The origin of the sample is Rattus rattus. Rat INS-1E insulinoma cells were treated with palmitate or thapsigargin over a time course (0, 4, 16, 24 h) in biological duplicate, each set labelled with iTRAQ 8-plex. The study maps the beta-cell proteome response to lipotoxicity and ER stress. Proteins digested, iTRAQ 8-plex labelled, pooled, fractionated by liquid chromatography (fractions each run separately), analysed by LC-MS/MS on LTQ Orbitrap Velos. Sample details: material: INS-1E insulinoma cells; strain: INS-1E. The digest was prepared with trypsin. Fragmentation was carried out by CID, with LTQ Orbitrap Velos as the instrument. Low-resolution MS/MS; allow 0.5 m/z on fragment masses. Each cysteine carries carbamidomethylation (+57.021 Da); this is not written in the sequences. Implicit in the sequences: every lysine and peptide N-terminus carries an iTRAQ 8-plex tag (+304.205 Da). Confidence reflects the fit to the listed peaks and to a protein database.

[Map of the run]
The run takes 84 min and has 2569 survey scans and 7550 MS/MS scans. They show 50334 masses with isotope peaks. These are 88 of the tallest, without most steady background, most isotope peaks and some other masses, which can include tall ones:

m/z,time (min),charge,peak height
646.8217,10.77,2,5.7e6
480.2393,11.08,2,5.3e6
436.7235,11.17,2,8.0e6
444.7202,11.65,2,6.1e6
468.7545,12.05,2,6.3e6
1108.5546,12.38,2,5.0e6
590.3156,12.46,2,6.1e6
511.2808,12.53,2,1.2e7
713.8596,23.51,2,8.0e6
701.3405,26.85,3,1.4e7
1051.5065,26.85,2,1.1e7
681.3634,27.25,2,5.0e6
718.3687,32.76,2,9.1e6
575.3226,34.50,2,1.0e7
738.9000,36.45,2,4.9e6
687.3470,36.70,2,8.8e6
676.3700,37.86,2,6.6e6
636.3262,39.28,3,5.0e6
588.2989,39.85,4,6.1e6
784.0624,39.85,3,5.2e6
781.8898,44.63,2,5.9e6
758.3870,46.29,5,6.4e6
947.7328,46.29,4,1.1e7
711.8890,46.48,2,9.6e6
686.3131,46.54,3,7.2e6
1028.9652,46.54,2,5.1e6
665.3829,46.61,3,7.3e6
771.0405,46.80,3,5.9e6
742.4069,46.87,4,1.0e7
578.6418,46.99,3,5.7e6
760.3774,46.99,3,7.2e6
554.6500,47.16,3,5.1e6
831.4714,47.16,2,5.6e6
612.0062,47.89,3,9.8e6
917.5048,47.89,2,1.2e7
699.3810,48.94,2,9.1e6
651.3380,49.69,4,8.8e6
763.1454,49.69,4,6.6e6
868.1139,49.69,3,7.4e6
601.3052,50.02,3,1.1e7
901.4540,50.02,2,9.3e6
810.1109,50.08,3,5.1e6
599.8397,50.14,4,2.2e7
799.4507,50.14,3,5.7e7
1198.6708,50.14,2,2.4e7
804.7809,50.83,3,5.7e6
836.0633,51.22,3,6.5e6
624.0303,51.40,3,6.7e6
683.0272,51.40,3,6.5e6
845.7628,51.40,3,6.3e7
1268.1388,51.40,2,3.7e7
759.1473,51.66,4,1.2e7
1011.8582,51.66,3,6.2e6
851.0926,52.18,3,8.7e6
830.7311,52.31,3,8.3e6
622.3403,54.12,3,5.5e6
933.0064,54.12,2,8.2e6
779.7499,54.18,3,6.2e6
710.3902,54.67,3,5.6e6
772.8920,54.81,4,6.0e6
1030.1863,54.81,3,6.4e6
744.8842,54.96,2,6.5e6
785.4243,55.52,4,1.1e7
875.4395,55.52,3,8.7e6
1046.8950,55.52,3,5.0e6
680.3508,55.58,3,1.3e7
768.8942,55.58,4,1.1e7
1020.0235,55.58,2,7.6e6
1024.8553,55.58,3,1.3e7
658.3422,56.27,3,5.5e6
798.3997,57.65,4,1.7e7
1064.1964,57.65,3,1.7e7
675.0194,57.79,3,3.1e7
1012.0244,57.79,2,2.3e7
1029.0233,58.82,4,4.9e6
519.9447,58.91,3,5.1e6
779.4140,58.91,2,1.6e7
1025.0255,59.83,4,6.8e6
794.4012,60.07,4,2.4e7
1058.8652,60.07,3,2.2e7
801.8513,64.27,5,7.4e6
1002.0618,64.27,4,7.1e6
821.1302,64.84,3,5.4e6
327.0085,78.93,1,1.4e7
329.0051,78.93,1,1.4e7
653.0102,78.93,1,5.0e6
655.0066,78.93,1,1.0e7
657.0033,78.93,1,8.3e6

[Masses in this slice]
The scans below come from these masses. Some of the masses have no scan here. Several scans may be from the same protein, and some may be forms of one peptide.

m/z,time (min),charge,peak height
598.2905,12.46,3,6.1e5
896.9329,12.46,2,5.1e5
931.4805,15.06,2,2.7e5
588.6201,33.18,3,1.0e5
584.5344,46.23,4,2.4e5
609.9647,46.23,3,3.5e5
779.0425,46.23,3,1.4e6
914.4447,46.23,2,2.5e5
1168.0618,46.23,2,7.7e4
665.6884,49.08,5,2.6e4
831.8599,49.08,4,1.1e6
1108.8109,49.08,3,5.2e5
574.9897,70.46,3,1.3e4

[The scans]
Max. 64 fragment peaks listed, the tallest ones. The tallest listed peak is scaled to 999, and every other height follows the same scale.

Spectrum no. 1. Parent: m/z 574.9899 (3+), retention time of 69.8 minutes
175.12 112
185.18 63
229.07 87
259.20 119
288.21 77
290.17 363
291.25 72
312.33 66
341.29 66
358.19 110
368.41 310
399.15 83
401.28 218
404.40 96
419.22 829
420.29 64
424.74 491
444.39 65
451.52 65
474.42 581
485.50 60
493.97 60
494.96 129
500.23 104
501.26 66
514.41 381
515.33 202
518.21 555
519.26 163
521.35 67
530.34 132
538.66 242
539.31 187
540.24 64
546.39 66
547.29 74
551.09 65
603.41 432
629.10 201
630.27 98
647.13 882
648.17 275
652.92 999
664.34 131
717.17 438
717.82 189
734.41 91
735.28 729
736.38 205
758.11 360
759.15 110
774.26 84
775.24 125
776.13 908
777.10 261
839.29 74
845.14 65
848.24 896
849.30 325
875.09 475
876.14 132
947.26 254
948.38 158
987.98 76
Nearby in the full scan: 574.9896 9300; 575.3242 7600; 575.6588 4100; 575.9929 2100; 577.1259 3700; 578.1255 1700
Hits:
1. VFLALVEEVEDR - confident, 99%
Source protein: Protein unc-45 homolog A (Unc45a, Q32PZ3, Rattus norvegicus)
Explained peaks: 175.12 = y1 | 290.17 = y2 | 419.22 = y3 | 518.21 = y4 | 647.13 = y5 | 776.13 = y6 | 875.09 = y7 | 494.96 = y8++ | 530.34 = y9++ | 551.09 = b2 | 664.34 = b3 | 735.28 = b4 | 848.24 = b5 | 947.26 = b6 | 474.42 = b6++ | 538.66 = b7++ | 603.41 = b8++ | 652.92 = b9++ | 717.17 = b10++ | 775.24 = b11++ | 629.10 = y5-H2O | 420.29 = y3 M+1 | 519.26 = y4 M+1 | 630.27 = y5-H2O M+1 | 648.17 = y5 M+1 | 736.38 = b4 M+1 | 777.10 = y6 M+1 | 849.30 = b5 M+1 | 876.14 = y7 M+1 | 948.38 = b6 M+1

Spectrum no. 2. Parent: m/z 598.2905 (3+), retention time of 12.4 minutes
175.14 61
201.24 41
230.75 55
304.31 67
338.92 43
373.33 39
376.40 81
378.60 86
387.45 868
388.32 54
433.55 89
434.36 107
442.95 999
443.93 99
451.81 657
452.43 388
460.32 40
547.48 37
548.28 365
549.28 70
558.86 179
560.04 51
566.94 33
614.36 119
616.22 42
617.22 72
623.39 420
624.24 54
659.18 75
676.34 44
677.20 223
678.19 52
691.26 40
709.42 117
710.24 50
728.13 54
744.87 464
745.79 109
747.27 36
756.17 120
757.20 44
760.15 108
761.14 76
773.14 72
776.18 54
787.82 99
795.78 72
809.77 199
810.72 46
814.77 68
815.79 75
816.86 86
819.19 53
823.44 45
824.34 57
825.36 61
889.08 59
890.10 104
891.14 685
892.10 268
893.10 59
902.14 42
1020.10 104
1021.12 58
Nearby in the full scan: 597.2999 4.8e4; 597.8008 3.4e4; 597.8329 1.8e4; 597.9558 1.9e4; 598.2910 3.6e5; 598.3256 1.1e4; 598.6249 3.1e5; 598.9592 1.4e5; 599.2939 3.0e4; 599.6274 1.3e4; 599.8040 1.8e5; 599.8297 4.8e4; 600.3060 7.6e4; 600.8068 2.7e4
Hits:
1. AGDEVDEPSERER - confident, 99%
Source protein: Zinc finger protein 512 (Zfp512, A0A8I6A0X6, Rattus norvegicus)
Explained peaks: 175.14 = y1 | 460.32 = y3 | 676.34 = y5 | 773.14 = y6 | 387.45 = y6++ | 451.81 = y7++ | 558.86 = y9++ | 623.39 = y10++ | 709.42 = y12++ | 548.28 = b3 | 677.20 = b4 | 776.18 = b5 | 891.14 = b6 | 809.77 = b12++ | 756.17 = y6-NH3 | 614.36 = y10-H2O++ | 378.60 = y6-NH3++ or y6-H2O++ | 549.28 = b3 M+1 | 678.19 = b4 M+1 | 757.20 = y6-NH3 M+1 | 892.10 = b6 M+1

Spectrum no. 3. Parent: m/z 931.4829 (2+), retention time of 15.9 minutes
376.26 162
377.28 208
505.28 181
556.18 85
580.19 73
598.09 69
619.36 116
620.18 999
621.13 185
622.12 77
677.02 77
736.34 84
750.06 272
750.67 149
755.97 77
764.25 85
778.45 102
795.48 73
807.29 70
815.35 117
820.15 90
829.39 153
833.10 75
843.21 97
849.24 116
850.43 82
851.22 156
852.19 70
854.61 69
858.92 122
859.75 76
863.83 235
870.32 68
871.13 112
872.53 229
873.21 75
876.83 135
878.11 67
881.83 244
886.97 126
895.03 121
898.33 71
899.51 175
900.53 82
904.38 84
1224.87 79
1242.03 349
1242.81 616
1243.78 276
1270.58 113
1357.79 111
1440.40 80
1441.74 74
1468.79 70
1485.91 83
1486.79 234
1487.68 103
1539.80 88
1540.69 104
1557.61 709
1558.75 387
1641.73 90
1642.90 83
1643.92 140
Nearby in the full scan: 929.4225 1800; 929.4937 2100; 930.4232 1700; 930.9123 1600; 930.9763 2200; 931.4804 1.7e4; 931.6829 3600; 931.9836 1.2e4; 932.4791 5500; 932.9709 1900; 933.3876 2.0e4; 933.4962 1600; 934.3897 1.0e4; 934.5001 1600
Hits:
1. AEDGSSSKEGTSV - confident, 99%
Source protein: Ribosome-binding protein 1 (Rrbp1, F1M853, Rattus norvegicus)
Explained peaks: 1242.81 = y10 | 1357.79 = y11 | 1486.79 = y12 | 376.26 = b1 | 505.28 = b2 | 620.18 = b3 | 764.25 = b5 | 851.22 = b6 | 750.67 = b9++ | 829.39 = b11++ | 873.21 = b12++ | 1468.79 = y12-H2O | 1539.80 = b10-NH3 | 736.34 = a5 | 621.13 = b3 M+1 | 852.19 = b6 M+1 | 1243.78 = y10 M+1 | 1487.68 = y12 M+1 | 1540.69 = b10-NH3 M+1

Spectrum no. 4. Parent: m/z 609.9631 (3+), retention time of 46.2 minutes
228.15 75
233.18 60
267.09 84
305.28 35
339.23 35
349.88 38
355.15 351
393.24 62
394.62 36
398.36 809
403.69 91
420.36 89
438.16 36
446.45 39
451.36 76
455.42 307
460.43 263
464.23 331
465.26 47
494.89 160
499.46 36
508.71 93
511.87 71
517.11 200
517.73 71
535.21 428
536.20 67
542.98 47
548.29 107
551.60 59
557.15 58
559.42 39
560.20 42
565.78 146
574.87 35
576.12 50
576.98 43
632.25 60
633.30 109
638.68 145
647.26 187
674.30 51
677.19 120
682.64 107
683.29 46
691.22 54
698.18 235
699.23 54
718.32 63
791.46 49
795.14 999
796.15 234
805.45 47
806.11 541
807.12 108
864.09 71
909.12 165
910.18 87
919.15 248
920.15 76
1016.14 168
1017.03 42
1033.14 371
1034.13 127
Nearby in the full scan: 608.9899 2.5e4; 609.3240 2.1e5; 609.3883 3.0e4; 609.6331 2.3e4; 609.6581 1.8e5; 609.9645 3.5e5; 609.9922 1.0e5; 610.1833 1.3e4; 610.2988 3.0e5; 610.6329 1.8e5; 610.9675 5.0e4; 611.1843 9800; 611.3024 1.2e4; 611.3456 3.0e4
Hits:
1. DQEELNPYAAW[Dioxidation]R - probable, 90%
Source protein: Mitochondrial import inner membrane translocase subunit TIM44 (Timm44, O35094, Rattus norvegicus)
Explained peaks: 464.23 = y3 | 535.21 = y4 | 698.18 = y5 | 795.14 = y6 | 398.36 = y6++ | 909.12 = y7 | 455.42 = y7++ | 511.87 = y8++ | 576.12 = y9++ | 548.29 = b2 | 677.19 = b3 | 806.11 = b4 | 403.69 = b4++ | 919.15 = b5 | 1033.14 = b6 | 565.78 = b7++ | 647.26 = b8++ | 682.64 = b9++ | 718.32 = b10++ | 517.11 = b6++ or y4-H2O | 465.26 = y3 M+1 | 536.20 = y4 M+1 | 699.23 = y5 M+1 | 796.15 = y6 M+1 | 807.12 = b4 M+1 | 910.18 = y7 M+1 | 920.15 = b5 M+1 | 1034.13 = b6 M+1

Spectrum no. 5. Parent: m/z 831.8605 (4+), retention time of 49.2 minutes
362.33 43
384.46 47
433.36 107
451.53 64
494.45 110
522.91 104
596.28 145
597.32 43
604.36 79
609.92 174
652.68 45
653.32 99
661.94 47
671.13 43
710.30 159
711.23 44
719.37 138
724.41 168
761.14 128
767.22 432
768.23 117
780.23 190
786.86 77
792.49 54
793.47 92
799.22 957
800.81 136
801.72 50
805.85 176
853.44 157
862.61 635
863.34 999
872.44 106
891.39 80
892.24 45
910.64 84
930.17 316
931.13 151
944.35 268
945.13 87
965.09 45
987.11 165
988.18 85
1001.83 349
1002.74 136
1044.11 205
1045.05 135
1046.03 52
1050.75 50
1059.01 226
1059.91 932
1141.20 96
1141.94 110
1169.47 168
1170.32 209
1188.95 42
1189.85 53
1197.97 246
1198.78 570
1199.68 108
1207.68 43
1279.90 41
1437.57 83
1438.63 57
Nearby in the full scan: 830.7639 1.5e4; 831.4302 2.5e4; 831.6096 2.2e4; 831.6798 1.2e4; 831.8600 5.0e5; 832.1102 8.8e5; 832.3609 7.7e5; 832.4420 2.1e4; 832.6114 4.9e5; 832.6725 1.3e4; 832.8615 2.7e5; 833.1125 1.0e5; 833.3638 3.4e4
Hits:
1. GAYGGGYGGYDDYGGYNDGYGFGSDRFGR - confident, 99%
Source protein: Heterogeneous nuclear ribonucleoprotein H2 (Hnrnph2, Q6AY09, Rattus norvegicus)
Explained peaks: 609.92 = y11++ | 724.41 = y13++ | 805.85 = y14++ | 863.34 = y16++ | 944.35 = y17++ | 1001.83 = y18++ | 1059.91 = y19++ | 1141.20 = y20++ | 761.14 = y20+++ | 1169.47 = y21++ | 1197.97 = y22++ | 799.22 = y22+++ | 853.44 = y23+++ | 872.44 = y24+++ | 891.39 = y25+++ | 596.28 = b3 | 653.32 = b4 | 710.30 = b5 | 767.22 = b6 | 930.17 = b7 | 1044.11 = b9 | 800.81 = b13++ | 1188.95 = y22-H2O++ | 987.11 = b8 or b17-H2O++ | 1437.57 = b12 or y27-H2O++ | 597.32 = b3 M+1 | 711.23 = b5 M+1 | 768.23 = b6 M+1 | 931.13 = b7 M+1 | 1045.05 = b9 M+1

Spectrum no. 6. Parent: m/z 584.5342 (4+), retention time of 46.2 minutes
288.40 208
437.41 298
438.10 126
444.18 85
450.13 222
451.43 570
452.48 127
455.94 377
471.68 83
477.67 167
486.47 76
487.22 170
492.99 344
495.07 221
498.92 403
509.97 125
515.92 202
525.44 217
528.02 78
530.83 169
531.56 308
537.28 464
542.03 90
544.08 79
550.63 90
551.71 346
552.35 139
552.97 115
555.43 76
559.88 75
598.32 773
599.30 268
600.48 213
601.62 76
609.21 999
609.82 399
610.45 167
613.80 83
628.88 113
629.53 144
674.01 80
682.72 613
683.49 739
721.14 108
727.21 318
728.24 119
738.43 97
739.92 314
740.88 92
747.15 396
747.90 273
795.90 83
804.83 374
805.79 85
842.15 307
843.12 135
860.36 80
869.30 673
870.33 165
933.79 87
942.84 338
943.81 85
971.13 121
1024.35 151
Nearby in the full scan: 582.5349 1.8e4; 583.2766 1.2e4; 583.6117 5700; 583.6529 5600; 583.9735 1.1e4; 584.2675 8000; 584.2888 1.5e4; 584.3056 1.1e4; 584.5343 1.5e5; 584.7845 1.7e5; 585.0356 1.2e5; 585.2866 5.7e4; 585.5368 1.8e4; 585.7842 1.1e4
Hits:
1. RGEIIDNDM[Oxidation]EDEFYLR - confident, 99%
Source protein: Beta-catenin-like protein 1 (Ctnnbl1, Q4V8K2, Rattus norvegicus)
Explained peaks: 451.43 = y3 | 598.32 = y4 | 727.21 = y5 | 842.15 = y6 | 486.47 = y7++ | 559.88 = y8++ | 437.41 = b5++ | 495.07 = b6++ | 551.71 = b7++ | 609.21 = b8++ | 682.72 = b9++ | 747.15 = b10++ | 804.83 = b11++ | 869.30 = b12++ | 942.84 = b13++ | 1024.35 = b14++ | 738.43 = b10-H2O++ | 795.90 = b11-H2O++ | 860.36 = b12-H2O++ | 674.01 = b9-H2O++ or y10++ | 452.48 = y3 M+1 | 599.30 = y4 M+1 | 728.24 = y5 M+1 | 843.12 = y6 M+1

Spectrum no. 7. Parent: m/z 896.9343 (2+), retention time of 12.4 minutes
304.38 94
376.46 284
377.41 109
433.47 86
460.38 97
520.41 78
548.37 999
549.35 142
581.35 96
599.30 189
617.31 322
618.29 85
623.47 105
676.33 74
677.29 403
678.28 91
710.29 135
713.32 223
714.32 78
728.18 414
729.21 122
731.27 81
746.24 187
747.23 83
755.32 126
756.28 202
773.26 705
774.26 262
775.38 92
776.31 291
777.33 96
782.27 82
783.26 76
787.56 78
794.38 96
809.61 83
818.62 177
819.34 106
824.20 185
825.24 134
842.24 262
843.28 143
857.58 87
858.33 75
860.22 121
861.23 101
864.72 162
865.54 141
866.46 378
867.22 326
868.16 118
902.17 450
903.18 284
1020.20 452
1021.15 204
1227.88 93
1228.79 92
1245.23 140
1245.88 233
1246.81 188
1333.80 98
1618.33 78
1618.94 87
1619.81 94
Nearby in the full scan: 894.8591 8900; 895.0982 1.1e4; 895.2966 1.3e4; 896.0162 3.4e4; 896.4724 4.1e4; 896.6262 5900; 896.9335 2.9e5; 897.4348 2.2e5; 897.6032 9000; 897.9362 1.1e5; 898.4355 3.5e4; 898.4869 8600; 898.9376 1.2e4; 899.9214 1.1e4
The same neutral mass as scan 2, at another charge and at about the same time. Recurring here: scan 2's b3, b4, b5, y3, y5, y6 and y10++.
Hits:
1. AGDEVDEPSERER - confident, 99%
Source protein: Zinc finger protein 512 (Zfp512, A0A8I6A0X6, Rattus norvegicus)
Explained peaks: 460.38 = y3 | 676.33 = y5 | 773.26 = y6 | 902.17 = y7 | 623.47 = y10++ | 548.37 = b3 | 677.29 = b4 | 776.31 = b5 | 1020.20 = b7 | 755.32 = y6-H2O | 756.28 = y6-NH3 | 520.41 = a3 | 549.35 = b3 M+1 | 678.28 = b4 M+1 | 774.26 = y6 M+1 | 777.33 = b5 M+1 | 903.18 = y7 M+1 | 1021.15 = b7 M+1

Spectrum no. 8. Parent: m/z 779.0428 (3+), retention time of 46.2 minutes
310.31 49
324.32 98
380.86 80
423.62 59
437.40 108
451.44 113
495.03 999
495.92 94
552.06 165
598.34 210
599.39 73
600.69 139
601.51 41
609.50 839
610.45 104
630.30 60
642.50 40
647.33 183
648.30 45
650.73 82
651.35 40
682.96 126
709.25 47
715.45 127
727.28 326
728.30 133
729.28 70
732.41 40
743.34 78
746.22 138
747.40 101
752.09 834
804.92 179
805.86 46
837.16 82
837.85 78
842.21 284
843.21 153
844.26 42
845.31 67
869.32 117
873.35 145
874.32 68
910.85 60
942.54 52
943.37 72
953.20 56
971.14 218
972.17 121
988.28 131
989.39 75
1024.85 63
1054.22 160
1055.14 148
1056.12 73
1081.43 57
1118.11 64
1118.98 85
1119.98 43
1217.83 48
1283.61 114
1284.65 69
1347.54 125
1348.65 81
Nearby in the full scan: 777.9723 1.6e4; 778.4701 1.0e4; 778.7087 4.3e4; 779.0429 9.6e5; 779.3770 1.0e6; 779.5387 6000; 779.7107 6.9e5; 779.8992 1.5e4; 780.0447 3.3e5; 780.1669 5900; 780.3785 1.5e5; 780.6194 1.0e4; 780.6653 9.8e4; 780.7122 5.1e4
The same neutral mass as scan 6, at another charge and at about the same time. Shared peaks include scan 6's b7++, b8++, b9++, b11++, b12++, y4, y5 and y6.
Hits:
1. RGEIIDNDM[Oxidation]EDEFYLR - confident, 99%
Source protein: Beta-catenin-like protein 1 (Ctnnbl1, Q4V8K2, Rattus norvegicus)
Explained peaks: 598.34 = y4 | 727.28 = y5 | 842.21 = y6 | 971.14 = y7 | 1347.54 = y10 | 647.33 = b3 | 324.32 = b3++ | 380.86 = b4++ | 873.35 = b5 | 437.40 = b5++ | 988.28 = b6 | 495.03 = b6++ | 552.06 = b7++ | 609.50 = b8++ | 682.96 = b9++ | 804.92 = b11++ | 869.32 = b12++ | 709.25 = y5-H2O | 630.30 = b3-NH3 | 743.34 = b4-NH3 | 599.39 = y4 M+1 | 648.30 = b3 M+1 | 728.30 = y5 M+1 | 843.21 = y6 M+1 | 874.32 = b5 M+1 | 972.17 = y7 M+1 | 989.39 = b6 M+1 | 1348.65 = y10 M+1

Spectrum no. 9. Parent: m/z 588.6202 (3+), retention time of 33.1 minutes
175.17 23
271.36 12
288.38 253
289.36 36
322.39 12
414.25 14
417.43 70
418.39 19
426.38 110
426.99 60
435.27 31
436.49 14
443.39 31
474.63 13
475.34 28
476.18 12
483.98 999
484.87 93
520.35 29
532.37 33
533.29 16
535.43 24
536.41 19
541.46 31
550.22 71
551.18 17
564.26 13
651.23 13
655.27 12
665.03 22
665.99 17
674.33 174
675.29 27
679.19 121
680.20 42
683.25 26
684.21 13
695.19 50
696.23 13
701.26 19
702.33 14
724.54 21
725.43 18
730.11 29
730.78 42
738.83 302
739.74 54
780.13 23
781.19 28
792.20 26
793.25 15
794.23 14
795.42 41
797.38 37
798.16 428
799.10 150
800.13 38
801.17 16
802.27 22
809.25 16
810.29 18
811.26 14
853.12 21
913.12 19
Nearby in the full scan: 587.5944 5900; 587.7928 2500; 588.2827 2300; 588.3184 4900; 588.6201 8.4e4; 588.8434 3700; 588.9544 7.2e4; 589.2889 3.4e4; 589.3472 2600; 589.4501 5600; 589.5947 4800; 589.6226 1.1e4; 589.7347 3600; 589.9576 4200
Hits:
1. TNYDDRYDEIR - confident, 99%
Source protein: Large ribosomal subunit protein eL8 (Rpl7a, P62425, Rattus norvegicus) (or a close relative)
Explained peaks: 175.17 = y1 | 288.38 = y2 | 532.37 = y4 | 426.38 = y6++ | 483.98 = y7++ | 541.46 = y8++ | 520.35 = b2 | 798.16 = b4 | 535.43 = b6++ | 674.33 = b8++ | 738.83 = b9++ | 795.42 = b10++ | 533.29 = y4 M+1 | 799.10 = b4 M+1

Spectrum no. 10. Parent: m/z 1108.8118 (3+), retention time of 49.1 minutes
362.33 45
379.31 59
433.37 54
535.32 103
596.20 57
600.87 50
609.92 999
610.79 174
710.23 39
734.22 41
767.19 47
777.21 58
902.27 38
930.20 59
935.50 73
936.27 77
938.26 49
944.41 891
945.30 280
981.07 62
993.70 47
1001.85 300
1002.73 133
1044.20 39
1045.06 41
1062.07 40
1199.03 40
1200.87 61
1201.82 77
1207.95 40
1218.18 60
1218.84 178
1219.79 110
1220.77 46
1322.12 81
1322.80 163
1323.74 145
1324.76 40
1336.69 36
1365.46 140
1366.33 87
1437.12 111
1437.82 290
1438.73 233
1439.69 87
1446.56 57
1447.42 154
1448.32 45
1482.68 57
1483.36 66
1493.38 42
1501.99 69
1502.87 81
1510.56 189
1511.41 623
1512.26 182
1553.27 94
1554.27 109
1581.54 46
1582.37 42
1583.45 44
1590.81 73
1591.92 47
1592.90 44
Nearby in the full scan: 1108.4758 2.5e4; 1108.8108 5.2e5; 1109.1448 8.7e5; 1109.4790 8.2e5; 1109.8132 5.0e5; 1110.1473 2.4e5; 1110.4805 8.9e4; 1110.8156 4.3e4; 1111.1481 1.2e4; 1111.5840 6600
The same neutral mass as scan 5, in a different charge state and at about the same time. Recurring here: that scan's y11++, y17++ and y18++.
Hits:
1. GAYGGGYGGYDDYGGYNDGYGFGSDRFGR - confident, 99%
Source protein: Heterogeneous nuclear ribonucleoprotein H2 (Hnrnph2, Q6AY09, Rattus norvegicus)
Explained peaks: 379.31 = y3 | 535.32 = y4 | 1218.84 = y11 | 609.92 = y11++ | 944.41 = y17++ | 1001.85 = y18++ | 1336.69 = y25++ | 1365.46 = y26++ | 362.33 = b1 | 433.37 = b2 | 1322.80 = b11 | 935.50 = y17-H2O++ | 1045.06 = b18-H2O++ | 1437.82 = b12 or y27-H2O++ | 1219.79 = y11 M+1 | 1323.74 = b11 M+1

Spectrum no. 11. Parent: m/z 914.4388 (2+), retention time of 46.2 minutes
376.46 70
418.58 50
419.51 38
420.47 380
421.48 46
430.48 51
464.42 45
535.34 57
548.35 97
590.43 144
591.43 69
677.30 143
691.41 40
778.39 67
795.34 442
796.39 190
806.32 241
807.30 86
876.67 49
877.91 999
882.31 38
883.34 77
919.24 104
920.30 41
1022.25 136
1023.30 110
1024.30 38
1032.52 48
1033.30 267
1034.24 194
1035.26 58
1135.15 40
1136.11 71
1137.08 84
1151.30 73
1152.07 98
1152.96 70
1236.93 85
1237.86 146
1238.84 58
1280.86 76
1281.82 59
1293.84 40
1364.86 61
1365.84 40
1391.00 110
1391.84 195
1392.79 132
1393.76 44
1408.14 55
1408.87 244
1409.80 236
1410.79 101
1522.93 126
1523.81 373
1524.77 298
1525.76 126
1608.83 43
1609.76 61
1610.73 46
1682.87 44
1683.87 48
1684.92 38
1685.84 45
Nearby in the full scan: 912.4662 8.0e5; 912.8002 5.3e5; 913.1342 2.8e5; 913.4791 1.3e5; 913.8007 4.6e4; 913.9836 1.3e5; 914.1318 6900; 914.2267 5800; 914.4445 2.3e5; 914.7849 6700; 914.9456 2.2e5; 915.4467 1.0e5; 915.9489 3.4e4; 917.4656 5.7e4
The same neutral mass as scan 4, in a different charge state and at about the same time. Recurring here: that scan's b2, b3, b4, b5, b6, y3, y4 and y6.
Hits:
1. DQEELNPYAAW[Dioxidation]R - probable, 85%
2. something else - unlikely, 15%
Source protein: Mitochondrial import inner membrane translocase subunit TIM44 (Timm44, O35094, Rattus norvegicus)
Explained peaks: 464.42 = y3 | 535.34 = y4 | 795.34 = y6 | 1022.25 = y8 | 1408.87 = y11 | 420.47 = b1 | 548.35 = b2 | 677.30 = b3 | 806.32 = b4 | 919.24 = b5 | 1033.30 = b6 | 1293.84 = b8 | 1364.86 = b9 | 421.48 = b1 M+1 | 796.39 = y6 M+1 | 807.30 = b4 M+1 | 920.30 = b5 M+1 | 1023.30 = y8 M+1 | 1034.24 = b6 M+1 | 1365.84 = b9 M+1 | 1409.80 = y11 M+1

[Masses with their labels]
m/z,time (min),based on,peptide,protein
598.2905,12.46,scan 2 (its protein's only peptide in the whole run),AGDEVDEPSERER,Zfp512 (rests on one peptide)
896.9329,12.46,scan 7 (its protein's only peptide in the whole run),AGDEVDEPSERER,Zfp512 (rests on one peptide)
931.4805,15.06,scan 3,AEDGSSSKEGTSV,Rrbp1
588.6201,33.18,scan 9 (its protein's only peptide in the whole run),TNYDDRYDEIR,Rpl7a (or a close relative) (rests on one peptide)
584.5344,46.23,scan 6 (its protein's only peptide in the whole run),RGEIIDNDM[Oxidation]EDEFYLR,Ctnnbl1 (rests on one peptide)
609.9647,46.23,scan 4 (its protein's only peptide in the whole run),DQEELNPYAAW[Dioxidation]R,Timm44 (rests on one peptide)
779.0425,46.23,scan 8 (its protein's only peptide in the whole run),RGEIIDNDM[Oxidation]EDEFYLR,Ctnnbl1 (rests on one peptide)
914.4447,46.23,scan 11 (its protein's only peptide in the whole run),DQEELNPYAAW[Dioxidation]R,Timm44 (rests on one peptide)
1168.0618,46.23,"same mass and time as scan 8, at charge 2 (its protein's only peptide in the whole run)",RGEIIDNDM[Oxidation]EDEFYLR,Ctnnbl1 (rests on one peptide)
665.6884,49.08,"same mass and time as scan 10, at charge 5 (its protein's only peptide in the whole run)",GAYGGGYGGYDDYGGYNDGYGFGSDRFGR,Hnrnph2 (rests on one peptide)
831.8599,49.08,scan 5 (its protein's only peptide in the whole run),GAYGGGYGGYDDYGGYNDGYGFGSDRFGR,Hnrnph2 (rests on one peptide)
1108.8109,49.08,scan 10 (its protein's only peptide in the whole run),GAYGGGYGGYDDYGGYNDGYGFGSDRFGR,Hnrnph2 (rests on one peptide)
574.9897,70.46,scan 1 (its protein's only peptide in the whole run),VFLALVEEVEDR,Unc45a (rests on one peptide)